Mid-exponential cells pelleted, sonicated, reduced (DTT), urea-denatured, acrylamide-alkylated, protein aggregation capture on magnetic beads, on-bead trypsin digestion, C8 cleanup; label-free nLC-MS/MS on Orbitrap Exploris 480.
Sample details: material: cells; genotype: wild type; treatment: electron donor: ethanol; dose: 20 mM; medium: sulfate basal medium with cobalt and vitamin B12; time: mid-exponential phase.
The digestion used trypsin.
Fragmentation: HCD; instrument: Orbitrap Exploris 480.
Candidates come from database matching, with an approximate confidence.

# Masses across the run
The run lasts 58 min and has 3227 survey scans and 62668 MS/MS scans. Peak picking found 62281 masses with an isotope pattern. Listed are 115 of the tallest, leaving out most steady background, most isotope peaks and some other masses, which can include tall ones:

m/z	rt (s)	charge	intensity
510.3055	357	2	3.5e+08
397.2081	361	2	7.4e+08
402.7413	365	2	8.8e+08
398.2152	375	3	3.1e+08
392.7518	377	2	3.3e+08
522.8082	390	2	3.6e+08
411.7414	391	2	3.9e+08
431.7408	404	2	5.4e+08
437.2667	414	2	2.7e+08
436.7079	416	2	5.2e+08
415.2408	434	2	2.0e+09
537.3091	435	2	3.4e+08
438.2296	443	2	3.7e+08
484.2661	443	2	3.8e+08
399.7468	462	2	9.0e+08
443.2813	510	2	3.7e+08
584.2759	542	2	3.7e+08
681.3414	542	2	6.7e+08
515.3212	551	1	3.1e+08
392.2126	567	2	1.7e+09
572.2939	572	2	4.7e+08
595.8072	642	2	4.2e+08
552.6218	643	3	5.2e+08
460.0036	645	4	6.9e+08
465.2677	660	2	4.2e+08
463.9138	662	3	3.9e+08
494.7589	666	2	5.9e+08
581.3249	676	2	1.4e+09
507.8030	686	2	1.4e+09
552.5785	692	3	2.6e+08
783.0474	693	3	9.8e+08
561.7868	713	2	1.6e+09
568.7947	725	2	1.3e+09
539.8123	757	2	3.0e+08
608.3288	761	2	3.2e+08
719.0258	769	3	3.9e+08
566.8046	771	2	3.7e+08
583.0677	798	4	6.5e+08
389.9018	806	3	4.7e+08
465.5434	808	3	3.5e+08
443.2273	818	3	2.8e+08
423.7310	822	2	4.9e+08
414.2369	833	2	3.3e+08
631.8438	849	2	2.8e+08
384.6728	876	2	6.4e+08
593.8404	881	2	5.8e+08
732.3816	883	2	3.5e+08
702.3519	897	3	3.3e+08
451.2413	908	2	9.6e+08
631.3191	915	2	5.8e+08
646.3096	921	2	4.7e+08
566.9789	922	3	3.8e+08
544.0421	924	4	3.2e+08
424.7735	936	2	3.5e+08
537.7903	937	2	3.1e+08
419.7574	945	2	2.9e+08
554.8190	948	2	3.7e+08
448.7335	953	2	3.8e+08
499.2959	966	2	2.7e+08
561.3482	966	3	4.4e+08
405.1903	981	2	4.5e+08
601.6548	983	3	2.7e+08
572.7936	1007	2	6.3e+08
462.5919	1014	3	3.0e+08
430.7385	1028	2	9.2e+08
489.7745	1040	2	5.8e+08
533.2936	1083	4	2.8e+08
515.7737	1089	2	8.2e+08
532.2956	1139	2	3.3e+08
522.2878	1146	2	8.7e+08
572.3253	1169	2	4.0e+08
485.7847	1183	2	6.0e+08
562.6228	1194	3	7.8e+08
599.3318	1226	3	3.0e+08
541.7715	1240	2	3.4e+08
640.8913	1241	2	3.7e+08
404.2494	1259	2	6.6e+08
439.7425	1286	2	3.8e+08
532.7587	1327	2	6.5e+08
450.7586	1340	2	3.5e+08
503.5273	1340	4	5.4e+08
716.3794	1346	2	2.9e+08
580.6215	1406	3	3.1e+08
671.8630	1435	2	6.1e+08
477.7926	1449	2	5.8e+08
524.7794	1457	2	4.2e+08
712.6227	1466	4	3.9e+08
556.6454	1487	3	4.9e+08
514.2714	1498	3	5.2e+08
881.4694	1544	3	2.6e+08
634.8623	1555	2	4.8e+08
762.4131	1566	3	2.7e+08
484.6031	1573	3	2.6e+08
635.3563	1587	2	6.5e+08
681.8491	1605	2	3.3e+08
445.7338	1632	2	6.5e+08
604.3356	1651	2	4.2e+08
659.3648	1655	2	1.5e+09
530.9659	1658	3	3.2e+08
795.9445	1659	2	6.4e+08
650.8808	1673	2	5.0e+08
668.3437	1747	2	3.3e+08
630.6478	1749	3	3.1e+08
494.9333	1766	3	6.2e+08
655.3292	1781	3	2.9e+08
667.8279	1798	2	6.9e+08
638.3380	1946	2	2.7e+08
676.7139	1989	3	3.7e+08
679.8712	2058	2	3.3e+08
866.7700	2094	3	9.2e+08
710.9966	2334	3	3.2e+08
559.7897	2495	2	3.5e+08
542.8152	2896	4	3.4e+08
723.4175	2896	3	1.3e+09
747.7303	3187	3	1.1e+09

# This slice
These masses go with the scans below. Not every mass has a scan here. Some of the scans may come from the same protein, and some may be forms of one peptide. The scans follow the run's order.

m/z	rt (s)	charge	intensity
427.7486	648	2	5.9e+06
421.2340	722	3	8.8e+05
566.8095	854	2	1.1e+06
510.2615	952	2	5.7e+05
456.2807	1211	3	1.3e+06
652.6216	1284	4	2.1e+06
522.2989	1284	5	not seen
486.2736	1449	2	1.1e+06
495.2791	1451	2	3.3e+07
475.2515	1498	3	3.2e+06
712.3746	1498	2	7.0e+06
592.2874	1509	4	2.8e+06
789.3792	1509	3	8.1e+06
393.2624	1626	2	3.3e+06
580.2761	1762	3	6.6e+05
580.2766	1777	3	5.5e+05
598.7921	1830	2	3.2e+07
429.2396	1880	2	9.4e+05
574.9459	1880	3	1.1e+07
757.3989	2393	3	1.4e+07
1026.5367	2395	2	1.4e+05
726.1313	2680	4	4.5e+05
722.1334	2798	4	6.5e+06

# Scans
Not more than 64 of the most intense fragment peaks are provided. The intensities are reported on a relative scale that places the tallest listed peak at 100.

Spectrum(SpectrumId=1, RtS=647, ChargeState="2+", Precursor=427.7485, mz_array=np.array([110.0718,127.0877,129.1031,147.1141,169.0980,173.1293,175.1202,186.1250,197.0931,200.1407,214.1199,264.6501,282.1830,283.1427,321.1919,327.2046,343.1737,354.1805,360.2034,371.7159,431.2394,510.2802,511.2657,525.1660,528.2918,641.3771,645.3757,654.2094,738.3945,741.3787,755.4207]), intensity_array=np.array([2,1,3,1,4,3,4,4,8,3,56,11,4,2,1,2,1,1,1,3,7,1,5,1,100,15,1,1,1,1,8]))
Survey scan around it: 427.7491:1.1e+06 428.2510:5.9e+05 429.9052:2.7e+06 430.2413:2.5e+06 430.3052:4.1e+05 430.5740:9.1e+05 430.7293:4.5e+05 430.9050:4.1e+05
Proposed sequence: VNIPANAR
P(correct): 99%
Matched peaks: 528.2918: y5 | 214.1199: b2 | 641.3771: y6 | 264.6501: y5^2+ | 197.0931: b2-NH3 | 755.4207: y7 | 431.2394: y4 | 511.2657: y5-NH3 | 169.0980: PA internal | 186.1250: a2 | 282.1830: IPA internal | 175.1202: y1 | 327.2046: b3 | 283.1427: PAN internal | 343.1737: y3-NH3 | 354.1805: PANA internal | 738.3945: y7-NH3 | 360.2034: y3 | 321.1919: y6^2+

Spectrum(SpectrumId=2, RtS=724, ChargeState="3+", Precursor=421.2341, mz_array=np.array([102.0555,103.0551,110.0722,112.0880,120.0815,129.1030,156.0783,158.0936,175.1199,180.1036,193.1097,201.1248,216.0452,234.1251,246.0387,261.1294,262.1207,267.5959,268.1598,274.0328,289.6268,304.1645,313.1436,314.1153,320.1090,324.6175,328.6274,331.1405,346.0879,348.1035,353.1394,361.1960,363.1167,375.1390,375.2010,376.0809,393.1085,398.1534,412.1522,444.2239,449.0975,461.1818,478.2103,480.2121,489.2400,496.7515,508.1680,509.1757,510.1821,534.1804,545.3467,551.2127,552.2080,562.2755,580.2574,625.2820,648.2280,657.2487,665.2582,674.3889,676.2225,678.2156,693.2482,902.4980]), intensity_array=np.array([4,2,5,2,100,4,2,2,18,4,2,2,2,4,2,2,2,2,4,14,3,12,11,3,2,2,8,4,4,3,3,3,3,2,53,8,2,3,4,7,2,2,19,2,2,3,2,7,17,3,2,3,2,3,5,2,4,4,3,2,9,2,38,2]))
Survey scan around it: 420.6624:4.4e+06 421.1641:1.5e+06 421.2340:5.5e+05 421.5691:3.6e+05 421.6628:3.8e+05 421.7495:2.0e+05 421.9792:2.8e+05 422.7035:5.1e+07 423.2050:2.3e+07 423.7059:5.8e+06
Proposed sequence: IM[Oxidation]VEVENGKVK
P(correct): 90%
Matched peaks: 129.1030: y1-H2O | 102.0555: immonium E | 674.3889: y6 | 261.1294: b2 | 545.3467: y5 | 902.4980: y8 | 489.2400: b4

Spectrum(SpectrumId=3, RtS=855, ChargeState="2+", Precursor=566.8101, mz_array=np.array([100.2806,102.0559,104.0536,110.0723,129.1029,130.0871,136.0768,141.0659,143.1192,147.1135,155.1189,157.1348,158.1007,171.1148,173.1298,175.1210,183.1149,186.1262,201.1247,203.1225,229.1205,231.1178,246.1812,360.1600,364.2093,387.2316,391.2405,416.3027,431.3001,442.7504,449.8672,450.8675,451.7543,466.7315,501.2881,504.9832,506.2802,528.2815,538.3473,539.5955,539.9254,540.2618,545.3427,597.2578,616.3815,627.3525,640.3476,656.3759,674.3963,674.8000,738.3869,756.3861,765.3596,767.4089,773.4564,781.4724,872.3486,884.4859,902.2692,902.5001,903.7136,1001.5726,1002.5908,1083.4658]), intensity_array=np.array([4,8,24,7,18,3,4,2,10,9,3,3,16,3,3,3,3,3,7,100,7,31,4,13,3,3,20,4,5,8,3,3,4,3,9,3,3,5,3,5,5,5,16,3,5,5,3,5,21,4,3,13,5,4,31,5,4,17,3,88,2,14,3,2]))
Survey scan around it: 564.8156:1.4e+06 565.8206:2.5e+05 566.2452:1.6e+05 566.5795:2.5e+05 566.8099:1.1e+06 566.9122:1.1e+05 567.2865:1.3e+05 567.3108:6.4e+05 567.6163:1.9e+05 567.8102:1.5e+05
Relative to scan 2, this peptide measures about 129.07 Da lighter. The peaks in common include that scan's y5 and y8. Shifted by that mass: that scan's b4 to 360.1600 (b3 here).
Proposed sequence: MVEVENGKVK
P(correct): 99%
Matched peaks: 203.1225: a2 | 902.5001: y8 | 231.1178: b2 | 773.4564: y7 | 104.0536: immonium M | 129.1029: y1-H2O | 884.4859: y8-H2O | 545.3427: y5 | 1001.5726: y9 | 360.1600: b3 | 501.2881: y9^2+ | 147.1135: y1 | 442.7504: y8-H2O^2+ | 102.0559: immonium E | 229.1205: VE internal | 201.1247: VE-CO internal | 431.3001: y4 | 656.3759: y6-H2O | 451.7543: y8^2+ | 246.1812: y2 | 186.1262: GK internal | 387.2316: y7^2+ | 130.0871: y1-NH3

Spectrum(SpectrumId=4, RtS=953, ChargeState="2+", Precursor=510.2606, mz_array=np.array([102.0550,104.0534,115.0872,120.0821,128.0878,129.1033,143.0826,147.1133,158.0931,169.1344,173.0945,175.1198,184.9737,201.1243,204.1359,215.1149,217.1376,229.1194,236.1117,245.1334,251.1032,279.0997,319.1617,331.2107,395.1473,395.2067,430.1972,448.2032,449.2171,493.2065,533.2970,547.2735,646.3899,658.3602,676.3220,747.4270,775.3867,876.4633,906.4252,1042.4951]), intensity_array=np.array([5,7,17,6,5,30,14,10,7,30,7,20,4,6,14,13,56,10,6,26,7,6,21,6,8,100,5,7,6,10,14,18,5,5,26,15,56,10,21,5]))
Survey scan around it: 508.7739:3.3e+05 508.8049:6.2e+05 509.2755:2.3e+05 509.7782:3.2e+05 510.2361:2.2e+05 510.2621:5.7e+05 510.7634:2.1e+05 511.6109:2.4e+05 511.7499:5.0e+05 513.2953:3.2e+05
Proposed sequence: IMVEVEN[Deamidated]GK
P(correct): 99%
Matched peaks: 775.3867: y7 | 217.1376: a2 | 129.1033: y1-H2O | 245.1334: b2 | 676.3220: y6 | 906.4252: y8 | 319.1617: y3 | 547.2735: y5 | 204.1359: y2 | 147.1133: y1 | 229.1194: VE internal | 104.0534: immonium M | 448.2032: y4 | 201.1243: VE-CO internal | 102.0550: immonium E | 430.1972: y4-H2O

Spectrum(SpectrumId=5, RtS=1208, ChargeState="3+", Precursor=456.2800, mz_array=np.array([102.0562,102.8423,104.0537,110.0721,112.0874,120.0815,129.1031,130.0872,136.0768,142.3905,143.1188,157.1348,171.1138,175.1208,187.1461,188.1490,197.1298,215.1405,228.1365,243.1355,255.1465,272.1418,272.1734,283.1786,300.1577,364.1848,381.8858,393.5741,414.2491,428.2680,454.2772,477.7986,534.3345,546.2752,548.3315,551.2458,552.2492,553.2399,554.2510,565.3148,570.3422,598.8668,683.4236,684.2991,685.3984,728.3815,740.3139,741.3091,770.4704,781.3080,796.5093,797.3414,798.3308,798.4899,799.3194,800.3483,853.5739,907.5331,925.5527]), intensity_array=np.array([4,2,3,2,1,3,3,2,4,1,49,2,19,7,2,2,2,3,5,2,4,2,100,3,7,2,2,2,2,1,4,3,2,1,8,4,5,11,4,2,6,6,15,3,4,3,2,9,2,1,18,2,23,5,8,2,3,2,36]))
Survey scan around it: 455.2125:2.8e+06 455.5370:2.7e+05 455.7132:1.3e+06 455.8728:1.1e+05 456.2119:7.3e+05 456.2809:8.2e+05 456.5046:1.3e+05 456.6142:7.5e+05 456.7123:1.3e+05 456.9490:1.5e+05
Proposed sequence: GLEIILKGRDPR
P(correct): 90%
Matched peaks: 272.1734: y2 | 143.1188: a2 | 171.1138: b2 | 548.3315: b10^2+ | 300.1577: b3 | 175.1208: y1 | 598.8668: y10^2+ | 102.0562: immonium E | 255.1465: y2-NH3 | 215.1405: LE-CO internal | 477.7986: y8^2+ | 534.3345: y9^2+ | 243.1355: LE internal | 112.0874: immonium R-NH3

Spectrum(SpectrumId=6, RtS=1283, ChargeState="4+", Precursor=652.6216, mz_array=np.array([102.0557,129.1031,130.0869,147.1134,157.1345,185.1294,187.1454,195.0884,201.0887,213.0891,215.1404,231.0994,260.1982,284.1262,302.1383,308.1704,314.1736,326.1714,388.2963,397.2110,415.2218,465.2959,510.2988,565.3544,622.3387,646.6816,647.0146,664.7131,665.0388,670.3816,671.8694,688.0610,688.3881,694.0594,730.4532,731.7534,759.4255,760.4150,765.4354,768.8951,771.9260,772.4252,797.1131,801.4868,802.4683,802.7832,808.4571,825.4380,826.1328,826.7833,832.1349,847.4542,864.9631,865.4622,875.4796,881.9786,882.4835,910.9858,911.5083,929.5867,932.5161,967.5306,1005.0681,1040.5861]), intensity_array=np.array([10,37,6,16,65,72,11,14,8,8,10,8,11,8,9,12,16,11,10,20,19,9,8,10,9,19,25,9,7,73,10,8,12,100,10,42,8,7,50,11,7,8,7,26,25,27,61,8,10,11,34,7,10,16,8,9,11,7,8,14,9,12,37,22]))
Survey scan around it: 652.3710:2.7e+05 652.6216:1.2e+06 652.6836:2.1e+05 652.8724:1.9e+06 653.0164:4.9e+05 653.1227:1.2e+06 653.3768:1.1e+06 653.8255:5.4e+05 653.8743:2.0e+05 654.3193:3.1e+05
Proposed sequence: LAETIAPARPGNSAESLKAVQDKLK
P(correct): 99%
Matched peaks: 694.0594: y20^3+ | 670.3816: y19^3+ | 185.1294: b2 | 157.1345: a2 | 808.4571: y23^3+ | 765.4354: y22^3+ | 731.7534: y21^3+ | 1005.0681: y19^2+ | 129.1031: y1-H2O | 832.1349: y24^3+ | 801.4868: y7 | 1040.5861: y20^2+ | 397.2110: b4-H2O | 415.2218: b4 | 147.1134: y1 | 314.1736: b3 | 929.5867: y8 | 187.1454: TI-CO internal | 260.1982: y2 | 102.0557: immonium E | 730.4532: y6 | 388.2963: y3 | 215.1404: TI internal | 565.3544: y10^2+ | 302.1383: AET internal | 465.2959: y8^2+ | 231.0994: ET internal | 213.0891: ET-H2O internal | 510.2988: b5-H2O | 201.0887: AE internal | 284.1262: AET-H2O internal | 130.0869: y1-NH3

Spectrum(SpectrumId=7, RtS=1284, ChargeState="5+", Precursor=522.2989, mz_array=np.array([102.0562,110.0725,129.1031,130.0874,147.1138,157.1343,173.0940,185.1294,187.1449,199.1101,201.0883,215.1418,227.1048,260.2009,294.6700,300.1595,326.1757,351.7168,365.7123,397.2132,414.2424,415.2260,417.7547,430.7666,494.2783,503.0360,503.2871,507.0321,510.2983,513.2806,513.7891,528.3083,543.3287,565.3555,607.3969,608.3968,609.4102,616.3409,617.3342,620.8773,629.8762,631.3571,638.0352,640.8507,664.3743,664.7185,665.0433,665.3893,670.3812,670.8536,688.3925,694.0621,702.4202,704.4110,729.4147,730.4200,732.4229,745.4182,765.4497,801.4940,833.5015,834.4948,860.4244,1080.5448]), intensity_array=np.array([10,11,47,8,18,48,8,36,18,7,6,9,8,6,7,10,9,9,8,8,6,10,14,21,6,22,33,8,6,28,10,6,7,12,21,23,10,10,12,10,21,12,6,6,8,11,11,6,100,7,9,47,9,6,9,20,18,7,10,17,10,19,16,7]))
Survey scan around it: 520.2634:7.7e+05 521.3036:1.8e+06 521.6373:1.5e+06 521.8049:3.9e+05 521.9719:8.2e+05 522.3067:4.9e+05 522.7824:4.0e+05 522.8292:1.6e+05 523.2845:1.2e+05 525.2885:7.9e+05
The same neutral mass as scan 6, in a different charge state and at about the same time. Shared peaks include that scan's b4, y1, y2, y7, y10^2+, y19^3+, y20^3+ and y22^3+.
Proposed sequence: LAETIAPARPGNSAESLKAVQDKLK
P(correct): 90%
Matched peaks: 670.3812: y19^3+ | 157.1343: a2 | 129.1031: y1-H2O | 694.0621: y20^3+ | 185.1294: b2 | 629.8762: y11^2+ | 147.1138: y1 | 801.4940: y7 | 565.3555: y10^2+ | 620.8773: y11-H2O^2+ | 765.4497: y22^3+ | 102.0562: immonium E | 415.2260: b4 | 397.2132: b4-H2O | 130.0874: y1-NH3 | 528.3083: b5 | 510.2983: b5-H2O | 260.2009: y2 | 665.3893: y12^2+ | 638.0352: y18^3+

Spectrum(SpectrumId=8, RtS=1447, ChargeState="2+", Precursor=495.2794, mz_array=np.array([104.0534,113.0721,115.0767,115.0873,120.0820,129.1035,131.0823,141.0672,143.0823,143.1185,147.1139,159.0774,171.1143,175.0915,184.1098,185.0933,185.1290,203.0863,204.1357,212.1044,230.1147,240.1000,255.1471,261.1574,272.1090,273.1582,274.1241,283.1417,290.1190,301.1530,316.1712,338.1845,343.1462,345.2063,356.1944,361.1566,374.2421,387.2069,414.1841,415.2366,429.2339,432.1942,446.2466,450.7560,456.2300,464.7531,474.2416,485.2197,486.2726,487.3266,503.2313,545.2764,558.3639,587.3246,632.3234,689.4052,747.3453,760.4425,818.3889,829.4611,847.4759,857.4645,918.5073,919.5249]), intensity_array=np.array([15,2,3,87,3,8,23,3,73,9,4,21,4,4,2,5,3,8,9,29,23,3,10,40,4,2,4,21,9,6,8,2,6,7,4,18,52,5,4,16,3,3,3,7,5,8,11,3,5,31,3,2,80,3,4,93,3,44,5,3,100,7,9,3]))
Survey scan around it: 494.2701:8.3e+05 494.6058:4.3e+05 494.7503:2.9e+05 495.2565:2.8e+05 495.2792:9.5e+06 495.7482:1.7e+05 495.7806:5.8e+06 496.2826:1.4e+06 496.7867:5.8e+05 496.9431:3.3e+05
Proposed sequence: AASAMAILGGK
P(correct): 99%
Matched peaks: 847.4759: y9 | 689.4052: y7 | 115.0873: a2 | 558.3639: y6 | 143.0823: b2 | 374.2421: y4 | 760.4425: y8 | 261.1574: y3 | 487.3266: y5 | 212.1044: b3-H2O | 230.1147: b3 | 131.0823: AS-CO internal | 283.1417: b4-H2O | 159.0774: AS internal | 361.1566: ASAM internal | 415.2366: y9-H2O^2+ | 104.0534: immonium M | 918.5073: y10 | 204.1357: y2 | 143.1185: LG-CO internal | 290.1190: SAM internal | 203.0863: AM internal | 129.1035: y1-H2O | 316.1712: MAI internal | 450.7560: y10-H2O^2+ | 345.2063: y7^2+ | 301.1530: b4 | 486.2726: p-H2O^2+ | 387.2069: AMAI internal | 272.1090: SAM-H2O internal | 147.1139: y1 | 274.1241: AMA internal | 414.1841: b5-H2O | 175.0915: AM-CO internal | 171.1143: LG internal | 432.1942: b5 | 829.4611: y9-H2O | 485.2197: b6-H2O | 141.0672: AS-H2O internal | 503.2313: b6 | 185.1290: AI internal | 273.1582: a4

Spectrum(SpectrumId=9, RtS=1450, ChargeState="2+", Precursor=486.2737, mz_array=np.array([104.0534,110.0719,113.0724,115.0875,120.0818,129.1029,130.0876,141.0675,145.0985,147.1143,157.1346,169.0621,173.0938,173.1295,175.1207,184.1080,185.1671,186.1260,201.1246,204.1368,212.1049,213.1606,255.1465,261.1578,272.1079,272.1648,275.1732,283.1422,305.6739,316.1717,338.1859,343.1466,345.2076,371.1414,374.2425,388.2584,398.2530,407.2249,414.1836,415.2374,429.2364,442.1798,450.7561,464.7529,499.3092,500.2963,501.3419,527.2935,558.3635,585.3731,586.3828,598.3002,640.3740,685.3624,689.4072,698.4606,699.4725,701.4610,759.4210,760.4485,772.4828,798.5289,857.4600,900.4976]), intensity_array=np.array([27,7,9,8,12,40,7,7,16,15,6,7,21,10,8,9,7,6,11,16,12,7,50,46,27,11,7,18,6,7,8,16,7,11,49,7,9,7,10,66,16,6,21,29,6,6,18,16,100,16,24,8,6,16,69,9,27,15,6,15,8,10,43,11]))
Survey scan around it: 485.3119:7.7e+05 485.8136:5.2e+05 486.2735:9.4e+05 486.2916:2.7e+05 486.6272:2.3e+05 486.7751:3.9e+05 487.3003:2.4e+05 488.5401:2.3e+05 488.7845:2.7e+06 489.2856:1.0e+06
Against scan 8, this peptide measures about 18.01 Da lighter. Shared peaks include that scan's y1, y2, y3, y4, y6, y7, y7^2+ and y8. Shifted by that mass: that scan's b3 to 212.1049, b4 to 283.1422, b5 to 414.1836, y10 to 900.4976.
Proposed sequence: AAS[Dehydrated]AMAILGGK
P(correct): 90%
Matched peaks: 558.3635: y6 | 689.4072: y7 | 415.2374: y9^2+ | 255.1465: a4 | 374.2425: y4 | 261.1578: y3 | 129.1029: y1-H2O | 104.0534: immonium M | 272.1079: S[Dehydrated]AM internal | 450.7561: y10^2+ | 283.1422: b4 | 204.1368: y2 | 343.1466: AS[Dehydrated]AM internal | 760.4485: y8 | 147.1143: y1 | 212.1049: b3 | 900.4976: y10 | 414.1836: b5 | 184.1080: a3 | 113.0724: AS[Dehydrated]-CO internal | 115.0875: a2 | 316.1717: MAI internal | 141.0675: AS[Dehydrated] internal | 130.0876: y1-NH3 | 345.2076: y7^2+ | 186.1260: y2-H2O

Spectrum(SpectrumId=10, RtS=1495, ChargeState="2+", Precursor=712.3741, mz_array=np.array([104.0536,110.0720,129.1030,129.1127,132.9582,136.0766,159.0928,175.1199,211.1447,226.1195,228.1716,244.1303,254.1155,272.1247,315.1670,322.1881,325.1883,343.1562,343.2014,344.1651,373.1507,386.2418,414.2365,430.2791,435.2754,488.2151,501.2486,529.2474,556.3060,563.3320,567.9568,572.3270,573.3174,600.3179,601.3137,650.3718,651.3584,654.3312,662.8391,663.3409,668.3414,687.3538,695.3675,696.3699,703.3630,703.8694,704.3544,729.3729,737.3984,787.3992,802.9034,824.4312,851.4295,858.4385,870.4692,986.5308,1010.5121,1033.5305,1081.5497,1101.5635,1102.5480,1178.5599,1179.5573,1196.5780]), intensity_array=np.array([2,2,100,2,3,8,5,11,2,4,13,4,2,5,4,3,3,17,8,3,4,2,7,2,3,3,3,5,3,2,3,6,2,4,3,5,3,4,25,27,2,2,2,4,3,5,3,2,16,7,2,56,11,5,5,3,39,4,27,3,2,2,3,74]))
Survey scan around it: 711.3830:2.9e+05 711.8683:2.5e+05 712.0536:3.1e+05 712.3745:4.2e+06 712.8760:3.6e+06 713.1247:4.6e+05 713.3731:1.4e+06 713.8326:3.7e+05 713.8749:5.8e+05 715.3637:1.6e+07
Proposed sequence: VKDAWSSSQLFR
P(correct): 99%
Matched peaks: 1196.5780: y10 | 824.4312: y7 | 1010.5121: y8 | 1081.5497: y9 | 663.3409: y11^2+ 13C | 662.8391: y11^2+ | 737.3984: y6 | 228.1716: b2 | 175.1199: y1 | 343.2014: b3 | 414.2365: b4 | 572.3270: a5 | 650.3718: y5 | 703.8694: p-NH3^2+ | 159.0928: immonium W | 600.3179: b5 | 654.3312: y11-NH3^2+ | 315.1670: KDA internal | 244.1303: KD internal | 373.1507: DAW internal | 435.2754: y3 | 1179.5573: y10-NH3 | 703.3630: p-H2O^2+ | 501.2486: KDAW internal | 325.1883: b3-H2O | 322.1881: y2 | 687.3538: b6 | 386.2418: a4 | 1102.5480: b10 | 1178.5599: y10-H2O | 211.1447: b2-NH3 | 129.1127: immonium R | 563.3320: y4

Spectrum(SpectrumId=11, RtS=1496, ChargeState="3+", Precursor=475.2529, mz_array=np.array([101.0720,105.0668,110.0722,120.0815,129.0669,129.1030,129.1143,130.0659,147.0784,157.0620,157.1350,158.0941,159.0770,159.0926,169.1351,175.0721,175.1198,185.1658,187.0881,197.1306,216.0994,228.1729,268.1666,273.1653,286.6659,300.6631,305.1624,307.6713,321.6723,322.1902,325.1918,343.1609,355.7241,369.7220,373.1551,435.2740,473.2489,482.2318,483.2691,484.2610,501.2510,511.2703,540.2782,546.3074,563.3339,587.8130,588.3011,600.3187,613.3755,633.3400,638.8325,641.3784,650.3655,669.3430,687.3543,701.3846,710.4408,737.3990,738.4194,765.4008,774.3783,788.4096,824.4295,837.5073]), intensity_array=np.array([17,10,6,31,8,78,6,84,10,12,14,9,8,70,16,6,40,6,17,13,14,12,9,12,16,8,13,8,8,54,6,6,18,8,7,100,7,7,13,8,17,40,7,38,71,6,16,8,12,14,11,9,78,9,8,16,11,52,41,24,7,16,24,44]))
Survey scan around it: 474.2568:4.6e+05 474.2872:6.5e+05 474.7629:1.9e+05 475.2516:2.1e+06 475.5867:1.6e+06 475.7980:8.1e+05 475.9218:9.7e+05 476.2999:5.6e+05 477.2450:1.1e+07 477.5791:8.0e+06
The same neutral mass as scan 10, at another charge and at about the same time. Recurring here: that scan's b6, y1, y2, y3, y4, y5, y6 and y7.
Proposed sequence: VKDAWSSSQLFR
P(correct): 98%
Matched peaks: 435.2740: y3 | 650.3655: y5 | 563.3339: y4 | 159.0926: immonium W | 322.1902: y2 | 737.3990: y6 | 175.1198: y1 | 546.3074: y4-NH3 | 120.0815: immonium F | 824.4295: y7 | 501.2510: KDAW internal | 101.0720: immonium Q | 633.3400: y5-NH3 | 216.0994: SQ internal | 305.1624: y2-NH3 | 157.0620: SS-H2O internal | 228.1729: b2 | 147.0784: SS-CO internal | 158.0941: y1-NH3 | 669.3430: b6-H2O | 687.3543: b6 | 600.3187: b5 | 300.6631: b5^2+ | 373.1551: DAW internal | 774.3783: b7 | 129.1143: immonium R | 175.0721: SS internal | 325.1918: b3-H2O

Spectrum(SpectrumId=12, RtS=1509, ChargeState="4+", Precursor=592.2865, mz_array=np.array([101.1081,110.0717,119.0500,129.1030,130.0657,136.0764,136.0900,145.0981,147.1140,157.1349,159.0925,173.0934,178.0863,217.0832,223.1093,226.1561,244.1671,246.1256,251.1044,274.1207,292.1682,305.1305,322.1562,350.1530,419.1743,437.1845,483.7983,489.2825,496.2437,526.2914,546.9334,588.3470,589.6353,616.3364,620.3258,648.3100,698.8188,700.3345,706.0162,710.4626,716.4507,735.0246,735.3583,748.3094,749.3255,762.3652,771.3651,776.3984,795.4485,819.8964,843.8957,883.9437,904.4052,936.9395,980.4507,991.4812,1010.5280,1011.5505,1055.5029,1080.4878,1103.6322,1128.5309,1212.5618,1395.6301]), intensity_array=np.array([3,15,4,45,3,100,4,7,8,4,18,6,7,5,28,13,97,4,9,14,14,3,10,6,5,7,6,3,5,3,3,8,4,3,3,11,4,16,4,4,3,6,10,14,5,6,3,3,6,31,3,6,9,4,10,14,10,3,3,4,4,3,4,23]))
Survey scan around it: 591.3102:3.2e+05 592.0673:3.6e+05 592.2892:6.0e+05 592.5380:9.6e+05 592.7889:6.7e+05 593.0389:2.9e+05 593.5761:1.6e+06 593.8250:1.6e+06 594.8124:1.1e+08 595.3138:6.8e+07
Proposed sequence: YSWYKPGADGLHPYDGVTDPK
P(correct): 99%
Matched peaks: 136.0764: immonium Y | 244.1671: y2 | 129.1030: y1-H2O | 819.8964: y16^2+ | 223.1093: a2 | 159.0925: immonium W | 110.0717: immonium H | 991.4812: y9 | 274.1207: SW internal | 292.1682: YK internal | 226.1561: y2-H2O | 735.3583: y20^3+ 13C | 322.1562: WY-CO internal | 251.1044: b2 | 904.4052: b16^2+ | 147.1140: y1 | 437.1845: b3 | 735.0246: y20^3+ | 883.9437: y17^2+ | 762.3652: y15-H2O^2+ | 350.1530: WY internal | 419.1743: b3-H2O | 496.2437: y9^2+ | 217.0832: TD internal | 246.1256: SW-CO internal | 589.6353: y17^3+ | 706.0162: y19^3+ | 546.9334: y16^3+ | 101.1081: immonium K | 616.3364: y6 | 771.3651: y15^2+ | 1128.5309: y10

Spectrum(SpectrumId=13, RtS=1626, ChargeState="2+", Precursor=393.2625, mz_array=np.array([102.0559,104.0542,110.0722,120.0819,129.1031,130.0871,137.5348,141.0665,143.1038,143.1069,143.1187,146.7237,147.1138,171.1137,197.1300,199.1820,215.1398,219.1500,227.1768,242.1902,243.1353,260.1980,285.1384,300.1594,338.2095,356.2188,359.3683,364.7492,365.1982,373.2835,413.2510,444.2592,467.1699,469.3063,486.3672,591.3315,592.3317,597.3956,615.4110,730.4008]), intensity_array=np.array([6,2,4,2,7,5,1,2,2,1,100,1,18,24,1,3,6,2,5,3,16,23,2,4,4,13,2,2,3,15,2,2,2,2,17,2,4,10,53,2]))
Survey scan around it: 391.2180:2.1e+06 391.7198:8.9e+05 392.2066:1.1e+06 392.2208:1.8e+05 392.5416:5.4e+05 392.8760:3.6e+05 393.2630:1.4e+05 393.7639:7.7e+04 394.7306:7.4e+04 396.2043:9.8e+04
Proposed sequence: GLEIILK
P(correct): 98%
Matched peaks: 143.1187: a2 | 615.4110: y5 | 171.1137: b2 | 260.1980: y2 | 147.1138: y1 | 486.3672: y4 | 243.1353: LE internal | 373.2835: y3 | 356.2188: LEI internal | 597.3956: y5-H2O | 129.1031: y1-H2O | 102.0559: immonium E | 215.1398: LE-CO internal | 130.0871: y1-NH3 | 227.1768: II internal | 300.1594: b3 | 338.2095: LEI-H2O internal | 199.1820: II-CO internal | 469.3063: LEII internal | 364.7492: y6^2+

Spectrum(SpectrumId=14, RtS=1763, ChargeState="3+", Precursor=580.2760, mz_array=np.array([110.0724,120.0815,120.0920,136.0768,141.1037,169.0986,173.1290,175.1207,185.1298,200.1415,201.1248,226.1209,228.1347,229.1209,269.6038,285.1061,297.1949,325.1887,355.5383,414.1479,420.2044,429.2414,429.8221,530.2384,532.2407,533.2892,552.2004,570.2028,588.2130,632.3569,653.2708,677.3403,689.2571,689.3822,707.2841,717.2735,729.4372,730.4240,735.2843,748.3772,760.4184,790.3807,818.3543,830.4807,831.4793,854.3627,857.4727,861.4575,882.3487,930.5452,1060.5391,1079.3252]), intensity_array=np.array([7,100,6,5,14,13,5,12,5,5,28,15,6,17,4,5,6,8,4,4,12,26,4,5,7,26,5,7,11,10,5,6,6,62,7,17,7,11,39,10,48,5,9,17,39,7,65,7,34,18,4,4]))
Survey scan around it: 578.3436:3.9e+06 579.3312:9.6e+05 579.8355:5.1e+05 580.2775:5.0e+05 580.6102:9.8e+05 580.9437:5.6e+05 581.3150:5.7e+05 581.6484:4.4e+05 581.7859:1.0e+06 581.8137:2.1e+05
Proposed sequence: HM[Oxidation]ESSFFPAGVIMNR
P(correct): 99%
Matched peaks: 120.0815: immonium F | 857.4727: y8 | 689.3822: y6 | 760.4184: y7 | 735.2843: b6 | 882.3487: b7 | 533.2892: y4 | 429.2414: y8^2+ | 717.2735: b6-H2O | 226.1209: PAG internal | 141.1037: PA-CO internal | 169.0986: PA internal | 175.1207: y1 | 420.2044: y3 | 588.2130: b5 | 632.3569: y5 | 818.3543: b7-CH4SO | 325.1887: PAGV internal | 110.0724: immonium H | 707.2841: a6 | 570.2028: b5-H2O | 854.3627: a7 | 228.1347: AGV internal | 285.1061: b2 | 414.1479: b3

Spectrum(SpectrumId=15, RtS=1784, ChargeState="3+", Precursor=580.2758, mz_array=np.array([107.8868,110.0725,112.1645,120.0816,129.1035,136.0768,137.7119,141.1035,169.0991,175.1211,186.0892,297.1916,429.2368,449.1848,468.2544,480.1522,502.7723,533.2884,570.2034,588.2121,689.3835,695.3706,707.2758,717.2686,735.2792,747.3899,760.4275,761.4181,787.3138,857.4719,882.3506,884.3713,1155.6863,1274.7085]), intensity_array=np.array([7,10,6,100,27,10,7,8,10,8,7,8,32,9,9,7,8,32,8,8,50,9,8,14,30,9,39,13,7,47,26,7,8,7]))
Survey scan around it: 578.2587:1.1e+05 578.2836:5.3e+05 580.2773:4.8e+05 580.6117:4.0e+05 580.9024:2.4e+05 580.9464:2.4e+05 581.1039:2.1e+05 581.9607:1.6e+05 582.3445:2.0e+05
Same precursor as scan 14 and at about the same time. Recurring here: that scan's b6, b7, y1, y4, y6, y7, y8 and y8^2+.
Proposed sequence: HM[Oxidation]ESSFFPAGVIMNR
P(correct): 99%
Matched peaks: 120.0816: immonium F | 689.3835: y6 | 857.4719: y8 | 760.4275: y7 | 533.2884: y4 | 429.2368: y8^2+ | 735.2792: b6 | 882.3506: b7 | 717.2686: b6-H2O | 110.0725: immonium H | 169.0991: PA internal | 588.2121: b5 | 175.1211: y1 | 502.7723: y9^2+ | 141.1035: PA-CO internal | 570.2034: b5-H2O

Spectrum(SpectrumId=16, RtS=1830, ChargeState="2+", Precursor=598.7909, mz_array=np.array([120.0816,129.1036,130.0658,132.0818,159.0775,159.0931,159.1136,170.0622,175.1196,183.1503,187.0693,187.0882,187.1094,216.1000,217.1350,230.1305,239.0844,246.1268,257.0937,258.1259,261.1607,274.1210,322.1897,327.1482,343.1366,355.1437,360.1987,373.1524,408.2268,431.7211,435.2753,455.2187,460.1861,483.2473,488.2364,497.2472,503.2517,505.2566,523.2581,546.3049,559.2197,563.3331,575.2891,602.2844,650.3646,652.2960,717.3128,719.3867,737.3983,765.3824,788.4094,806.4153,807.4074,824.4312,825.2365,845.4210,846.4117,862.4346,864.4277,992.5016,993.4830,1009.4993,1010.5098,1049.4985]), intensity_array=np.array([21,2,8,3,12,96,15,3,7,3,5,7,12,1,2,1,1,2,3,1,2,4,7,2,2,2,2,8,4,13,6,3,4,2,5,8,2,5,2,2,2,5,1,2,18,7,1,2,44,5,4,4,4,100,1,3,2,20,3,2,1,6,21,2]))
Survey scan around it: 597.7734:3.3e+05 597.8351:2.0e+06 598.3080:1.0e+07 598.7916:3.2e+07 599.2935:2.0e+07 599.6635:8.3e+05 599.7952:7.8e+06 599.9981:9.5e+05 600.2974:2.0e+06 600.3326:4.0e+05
Compared with scan 10, the neutral mass is about 227.17 Da lighter. Recurring here: scan 10's y1, y2, y3, y4, y5, y6, y7 and y8. Moved by the same mass: that scan's b4 to 187.0693 (b2 here), b5 to 373.1524 (b3 here), b6 to 460.1861 (b4 here).
Proposed sequence: DAWSSSQLFR
P(correct): 99%
Matched peaks: 824.4312: y7 | 159.0931: immonium W | 737.3983: y6 | 120.0816: immonium F | 1010.5098: y8 | 650.3646: y5 | 159.0775: a2 | 497.2472: y8-NH3^2+ | 373.1524: b3 | 175.1196: y1 | 322.1897: y2 | 435.2753: y3 | 563.3331: y4 | 187.0693: b2 | 274.1210: WS internal | 807.4074: y7-NH3 | 806.4153: y7-H2O | 460.1861: b4 | 246.1268: WS-CO internal | 261.1607: LF internal | 992.5016: y8-H2O | 360.1987: y6-H2O^2+ | 719.3867: y6-H2O | 355.1437: b3-H2O | 546.3049: y4-NH3 | 258.1259: AW internal | 230.1305: AW-CO internal | 993.4830: y8-NH3 | 216.1000: SQ internal
Another precursor seems to contribute: SVFPIEDFNK, 2+, precursor 598.31. Ions: 187.1094: b2 | 408.2268: y3 | 652.2960: y5 | 765.3824: y6 | 862.4346: y7 | 1009.4993: y8 | 1049.4985: b9

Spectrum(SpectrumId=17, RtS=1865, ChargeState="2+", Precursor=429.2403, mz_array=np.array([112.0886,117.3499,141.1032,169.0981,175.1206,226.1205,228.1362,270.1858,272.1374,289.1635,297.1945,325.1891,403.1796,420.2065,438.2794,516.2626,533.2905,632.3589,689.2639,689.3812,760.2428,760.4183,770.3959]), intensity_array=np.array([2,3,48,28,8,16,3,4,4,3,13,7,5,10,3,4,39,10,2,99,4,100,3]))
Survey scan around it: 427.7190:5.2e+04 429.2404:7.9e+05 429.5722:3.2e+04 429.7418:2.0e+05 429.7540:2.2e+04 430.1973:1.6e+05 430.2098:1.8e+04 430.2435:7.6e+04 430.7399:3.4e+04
Against scan 15, the neutral mass is about 881.34 Da lighter. Recurring here: scan 15's y1, y4, y6 and y7.
Proposed sequence: PAGVIMNR
P(correct): 99%
Matched peaks: 760.4183: y7 | 689.3812: y6 | 141.1032: a2 | 533.2905: y4 | 169.0981: b2 | 226.1205: b3 | 297.1945: a4 | 632.3589: y5 | 420.2065: y3 | 175.1206: y1 | 325.1891: b4 | 403.1796: y3-NH3 | 272.1374: y2-NH3 | 516.2626: y4-NH3 | 289.1635: y2 | 228.1362: AGV internal | 112.0886: immonium R-NH3

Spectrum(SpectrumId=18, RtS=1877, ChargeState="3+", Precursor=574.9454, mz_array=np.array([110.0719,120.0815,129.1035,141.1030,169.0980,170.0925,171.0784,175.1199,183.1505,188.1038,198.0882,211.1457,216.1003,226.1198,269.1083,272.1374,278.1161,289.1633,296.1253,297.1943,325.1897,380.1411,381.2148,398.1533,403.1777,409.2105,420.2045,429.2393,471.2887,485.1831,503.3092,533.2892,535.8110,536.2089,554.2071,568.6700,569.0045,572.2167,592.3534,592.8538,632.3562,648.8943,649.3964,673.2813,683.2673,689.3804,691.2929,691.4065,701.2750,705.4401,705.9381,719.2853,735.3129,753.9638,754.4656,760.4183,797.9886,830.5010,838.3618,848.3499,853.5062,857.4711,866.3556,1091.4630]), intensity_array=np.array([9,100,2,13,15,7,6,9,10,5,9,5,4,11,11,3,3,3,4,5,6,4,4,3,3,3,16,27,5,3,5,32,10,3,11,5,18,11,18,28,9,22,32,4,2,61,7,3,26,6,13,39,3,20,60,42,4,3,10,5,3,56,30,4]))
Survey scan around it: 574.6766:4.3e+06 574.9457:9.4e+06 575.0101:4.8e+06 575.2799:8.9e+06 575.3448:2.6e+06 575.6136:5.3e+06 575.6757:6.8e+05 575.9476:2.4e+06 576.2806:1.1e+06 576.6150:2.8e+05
Compared with scan 15, this peptide measures about 15.99 Da lighter. Shared peaks include scan 15's y1, y4, y6, y7, y8 and y8^2+. Shifted by that mass: that scan's b5 to 572.2167, b6 to 719.2853, b7 to 866.3556.
Proposed sequence: HMESSFFPAGVIMNR
P(correct): 99%
Matched peaks: 120.0815: immonium F | 689.3804: y6 | 857.4711: y8 | 760.4183: y7 | 719.2853: b6 | 533.2892: y4 | 866.3556: b7 | 429.2393: y8^2+ | 701.2750: b6-H2O | 420.2045: y3 | 169.0980: PA internal | 141.1030: PA-CO internal | 572.2167: b5 | 226.1198: PAG internal | 269.1083: b2 | 554.2071: b5-H2O | 838.3618: a7 | 110.0719: immonium H | 632.3562: y5 | 175.1199: y1 | 691.2929: a6 | 325.1897: PAGV internal | 848.3499: b7-H2O | 1091.4630: b10 | 380.1411: b3-H2O | 289.1633: y2 | 403.1777: y3-NH3 | 485.1831: b4 | 272.1374: y2-NH3 | 398.1533: b3

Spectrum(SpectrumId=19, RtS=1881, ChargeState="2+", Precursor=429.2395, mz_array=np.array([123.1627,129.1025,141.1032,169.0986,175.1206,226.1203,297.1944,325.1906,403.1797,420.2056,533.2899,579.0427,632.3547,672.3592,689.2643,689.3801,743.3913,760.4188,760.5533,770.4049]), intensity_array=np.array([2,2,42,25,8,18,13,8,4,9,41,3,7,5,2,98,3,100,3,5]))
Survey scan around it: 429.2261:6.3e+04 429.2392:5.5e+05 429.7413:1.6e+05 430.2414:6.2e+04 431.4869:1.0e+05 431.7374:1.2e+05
The same precursor as scan 17 and at about the same time. Recurring here: that scan's b3, b4, y1, y3, y4, y5, y6 and y7.
Proposed sequence: PAGVIMNR
P(correct): 99%
Matched peaks: 760.4188: y7 | 689.3801: y6 | 141.1032: a2 | 533.2899: y4 | 169.0986: b2 | 226.1203: b3 | 297.1944: a4 | 420.2056: y3 | 325.1906: b4 | 175.1206: y1 | 632.3547: y5 | 672.3592: y6-NH3 | 403.1797: y3-NH3 | 743.3913: y7-NH3

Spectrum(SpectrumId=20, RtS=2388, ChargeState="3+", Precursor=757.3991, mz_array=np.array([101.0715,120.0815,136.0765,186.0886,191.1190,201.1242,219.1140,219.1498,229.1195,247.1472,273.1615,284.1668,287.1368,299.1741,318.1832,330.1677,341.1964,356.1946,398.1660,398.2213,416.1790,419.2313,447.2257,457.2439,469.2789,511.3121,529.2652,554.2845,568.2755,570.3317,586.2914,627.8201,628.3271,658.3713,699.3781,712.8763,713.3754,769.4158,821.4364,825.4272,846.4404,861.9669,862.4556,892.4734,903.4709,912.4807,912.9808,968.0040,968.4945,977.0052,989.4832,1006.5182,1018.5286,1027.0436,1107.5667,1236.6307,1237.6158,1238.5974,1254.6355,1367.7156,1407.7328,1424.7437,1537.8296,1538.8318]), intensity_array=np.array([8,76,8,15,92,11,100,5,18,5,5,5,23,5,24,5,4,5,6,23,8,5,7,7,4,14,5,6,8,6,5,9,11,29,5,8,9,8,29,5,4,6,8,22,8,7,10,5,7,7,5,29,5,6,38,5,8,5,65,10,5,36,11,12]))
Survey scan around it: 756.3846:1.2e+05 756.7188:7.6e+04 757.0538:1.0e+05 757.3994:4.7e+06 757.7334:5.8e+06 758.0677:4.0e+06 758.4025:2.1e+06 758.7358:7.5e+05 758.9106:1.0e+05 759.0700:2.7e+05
Proposed sequence: AFVETGQLGIFTNAYFLGGHK
P(correct): 99%
Matched peaks: 219.1140: b2 | 191.1190: a2 | 120.0815: immonium F | 1254.6355: y11 | 1107.5667: y10 | 1424.7437: y13 | 1006.5182: y9 | 821.4364: y7 | 658.3713: y6 | 318.1832: b3 | 287.1368: TGQ internal | 398.2213: y4 | 892.4734: y8 | 229.1195: VE internal | 186.0886: GQ internal | 1538.8318: y14 13C | 628.3271: y11^2+ 13C | 201.1242: VE-CO internal | 1537.8296: y14 | 912.9808: y17^2+ 13C | 1367.7156: y12 | 627.8201: y11^2+ | 713.3754: y13^2+ 13C | 769.4158: y14^2+ | 101.0715: immonium Q | 903.4709: b9 | 416.1790: ETGQ internal | 712.8763: y13^2+ | 136.0765: immonium Y | 1237.6158: y11-NH3 | 912.4807: y17^2+ | 968.4945: y18-NH3^2+ | 447.2257: b4 | 977.0052: y18^2+ | 861.9669: y16^2+ | 554.2845: y10^2+ | 219.1498: FV-CO internal | 330.1677: VET internal | 356.1946: GQLG internal | 247.1472: FV internal | 419.2313: a4 | 299.1741: GQL internal | 989.4832: y9-NH3 | 1236.6307: y11-H2O | 968.0040: y18-H2O^2+ | 846.4404: b8 | 341.1964: y3

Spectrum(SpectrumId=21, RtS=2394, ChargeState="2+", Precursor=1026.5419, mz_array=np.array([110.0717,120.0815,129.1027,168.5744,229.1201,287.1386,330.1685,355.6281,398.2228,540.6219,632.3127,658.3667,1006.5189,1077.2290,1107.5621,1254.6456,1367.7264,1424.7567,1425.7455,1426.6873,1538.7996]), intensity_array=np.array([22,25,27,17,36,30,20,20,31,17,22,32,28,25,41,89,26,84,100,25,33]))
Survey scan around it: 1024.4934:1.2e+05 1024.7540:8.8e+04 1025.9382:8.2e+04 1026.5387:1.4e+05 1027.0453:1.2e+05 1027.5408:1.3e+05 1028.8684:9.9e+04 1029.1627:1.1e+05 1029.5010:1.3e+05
Against scan 20, this peptide measures about 218.11 Da lighter. The peaks in common include that scan's y4, y6, y9, y10, y11, y12 and y13. Moved by the same mass: that scan's b4 to 229.1201 (b2 here).
Proposed sequence: VETGQLGIFTNAYFLGGHK
P(correct): 90%
Matched peaks: 1254.6456: y11 | 1424.7567: y13 | 1107.5621: y10 | 229.1201: b2 | 658.3667: y6 | 398.2228: y4 | 287.1386: TGQ internal | 1006.5189: y9 | 129.1027: y1-H2O | 1367.7264: y12 | 120.0815: immonium F | 110.0717: immonium H | 330.1685: b3

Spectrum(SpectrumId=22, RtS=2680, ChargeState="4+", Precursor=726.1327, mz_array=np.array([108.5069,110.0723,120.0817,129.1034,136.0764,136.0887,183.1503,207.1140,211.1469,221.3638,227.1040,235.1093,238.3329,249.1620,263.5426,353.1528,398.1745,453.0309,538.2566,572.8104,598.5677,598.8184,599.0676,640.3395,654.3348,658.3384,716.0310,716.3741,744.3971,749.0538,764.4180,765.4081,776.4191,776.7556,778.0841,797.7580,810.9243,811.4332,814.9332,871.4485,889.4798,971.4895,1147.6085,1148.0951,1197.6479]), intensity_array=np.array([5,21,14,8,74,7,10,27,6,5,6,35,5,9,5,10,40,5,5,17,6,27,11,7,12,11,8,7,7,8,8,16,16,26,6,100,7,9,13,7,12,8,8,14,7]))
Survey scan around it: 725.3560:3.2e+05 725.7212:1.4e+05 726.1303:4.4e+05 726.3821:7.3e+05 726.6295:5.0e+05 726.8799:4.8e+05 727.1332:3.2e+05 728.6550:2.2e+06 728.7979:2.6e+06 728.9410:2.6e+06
Proposed sequence: AYYLPPEVDLIATAHYLEALHM[Oxidation]QVK
P(correct): 90%
Matched peaks: 797.7580: y21^3+ | 136.0764: immonium Y | 398.1745: b3 | 235.1093: b2 | 207.1140: a2 | 110.0723: immonium H | 765.4081: y20^3+ | 658.3384: y5 | 183.1503: LP-CO internal | 1147.6085: y20^2+ | 129.1034: y1-H2O | 211.1469: LP internal | 227.1040: PE internal | 538.2566: PPEVD internal

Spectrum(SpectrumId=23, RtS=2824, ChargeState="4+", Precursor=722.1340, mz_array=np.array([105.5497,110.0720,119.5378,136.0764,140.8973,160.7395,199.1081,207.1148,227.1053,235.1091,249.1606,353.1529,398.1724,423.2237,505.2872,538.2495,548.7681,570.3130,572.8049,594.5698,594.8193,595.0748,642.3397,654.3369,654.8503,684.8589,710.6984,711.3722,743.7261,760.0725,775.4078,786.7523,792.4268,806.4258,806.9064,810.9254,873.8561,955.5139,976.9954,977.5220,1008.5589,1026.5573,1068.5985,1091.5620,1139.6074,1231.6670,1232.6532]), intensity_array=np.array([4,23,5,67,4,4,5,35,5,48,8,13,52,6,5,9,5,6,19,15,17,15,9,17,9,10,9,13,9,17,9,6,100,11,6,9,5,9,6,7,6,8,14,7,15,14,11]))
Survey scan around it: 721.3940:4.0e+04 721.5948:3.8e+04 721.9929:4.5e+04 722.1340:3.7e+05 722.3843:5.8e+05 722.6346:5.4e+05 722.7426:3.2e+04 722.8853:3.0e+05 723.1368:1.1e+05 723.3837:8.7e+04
Against scan 22, the neutral mass is about 15.99 Da lighter. Recurring here: that scan's b2 and b3. Moved by the same mass, divided by the ion's charge: that scan's y5 to 642.3397, y20^2+ to 1139.6074, y20^3+ to 760.0725, y21^3+ to 792.4268.
Proposed sequence: AYYLPPEVDLIATAHYLEALHMQVK
P(correct): 99%
Matched peaks: 792.4268: y21^3+ | 136.0764: immonium Y | 398.1724: b3 | 235.1091: b2 | 207.1148: a2 | 110.0720: immonium H | 760.0725: y20^3+ | 1139.6074: y20^2+ | 1231.6670: y10 | 1068.5985: y9 | 711.3722: y12-H2O^2+ | 806.4258: y14^2+ | 684.8589: y11^2+ | 642.3397: y5 | 955.5139: y8 | 1026.5573: y18^2+ | 423.2237: PPEV internal | 227.1053: PE internal | 505.2872: y4 | 199.1081: PE-CO internal

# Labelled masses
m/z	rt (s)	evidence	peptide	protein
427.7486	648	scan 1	VNIPANAR	Periplasmic [NiFe] hydrogenase large subunit (A0A4V0YR16)
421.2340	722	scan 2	IM[Oxidation]VEVENGKVK	Periplasmic [NiFe] hydrogenase large subunit (A0A4V0YR16)
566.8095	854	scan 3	MVEVENGKVK	Periplasmic [NiFe] hydrogenase large subunit (A0A4V0YR16)
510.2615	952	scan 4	IMVEVEN[Deamidated]GK	Periplasmic [NiFe] hydrogenase large subunit (A0A4V0YR16)
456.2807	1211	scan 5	GLEIILKGRDPR	Periplasmic [NiFe] hydrogenase large subunit (A0A4V0YR16)
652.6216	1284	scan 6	LAETIAPARPGNSAESLKAVQDKLK	Periplasmic [NiFe] hydrogenase large subunit (A0A4V0YR16)
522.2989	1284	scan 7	LAETIAPARPGNSAESLKAVQDKLK	Periplasmic [NiFe] hydrogenase large subunit (A0A4V0YR16)
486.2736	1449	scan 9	AAS[Dehydrated]AMAILGGK	Periplasmic [NiFe] hydrogenase large subunit (A0A4V0YR16)
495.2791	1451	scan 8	AASAMAILGGK	Periplasmic [NiFe] hydrogenase large subunit (A0A4V0YR16)
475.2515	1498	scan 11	VKDAWSSSQLFR	Periplasmic [NiFe] hydrogenase large subunit (A0A4V0YR16)
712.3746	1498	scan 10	VKDAWSSSQLFR	Periplasmic [NiFe] hydrogenase large subunit (A0A4V0YR16)
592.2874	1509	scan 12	YSWYKPGADGLHPYDGVTDPK	Periplasmic [NiFe] hydrogenase large subunit (A0A4V0YR16)
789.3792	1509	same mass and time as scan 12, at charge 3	YSWYKPGADGLHPYDGVTDPK	Periplasmic [NiFe] hydrogenase large subunit (A0A4V0YR16)
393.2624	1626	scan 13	GLEIILK	Periplasmic [NiFe] hydrogenase large subunit (A0A4V0YR16)
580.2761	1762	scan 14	HM[Oxidation]ESSFFPAGVIMNR	Periplasmic [NiFe] hydrogenase large subunit (A0A4V0YR16)
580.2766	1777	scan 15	HM[Oxidation]ESSFFPAGVIMNR	Periplasmic [NiFe] hydrogenase large subunit (A0A4V0YR16)
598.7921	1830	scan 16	DAWSSSQLFR	Periplasmic [NiFe] hydrogenase large subunit (A0A4V0YR16)
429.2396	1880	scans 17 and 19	PAGVIMNR	Periplasmic [NiFe] hydrogenase large subunit (A0A4V0YR16)
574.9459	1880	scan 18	HMESSFFPAGVIMNR	Periplasmic [NiFe] hydrogenase large subunit (A0A4V0YR16)
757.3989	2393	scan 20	AFVETGQLGIFTNAYFLGGHK	Periplasmic [NiFe] hydrogenase large subunit (A0A4V0YR16)
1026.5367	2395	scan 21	VETGQLGIFTNAYFLGGHK	Periplasmic [NiFe] hydrogenase large subunit (A0A4V0YR16)
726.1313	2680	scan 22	AYYLPPEVDLIATAHYLEALHM[Oxidation]QVK	Periplasmic [NiFe] hydrogenase large subunit (A0A4V0YR16)
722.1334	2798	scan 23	AYYLPPEVDLIATAHYLEALHMQVK	Periplasmic [NiFe] hydrogenase large subunit (A0A4V0YR16)

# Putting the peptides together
- Scans 1, 2, 3, 4, 5, 6, 7, 8, 9, 10, 11, 12, 13, 14, 15, 16, 17, 18, 19, 20, 21, 22 and 23: 16 peptides of Periplasmic [NiFe] hydrogenase large subunit (C3Y92_13770, A0A4V0YR16, Solidesulfovibrio carbinolicus). These scans cover residues 30-62, 93-100, 144-225, 305-319 and 338-358 of its 564 residues.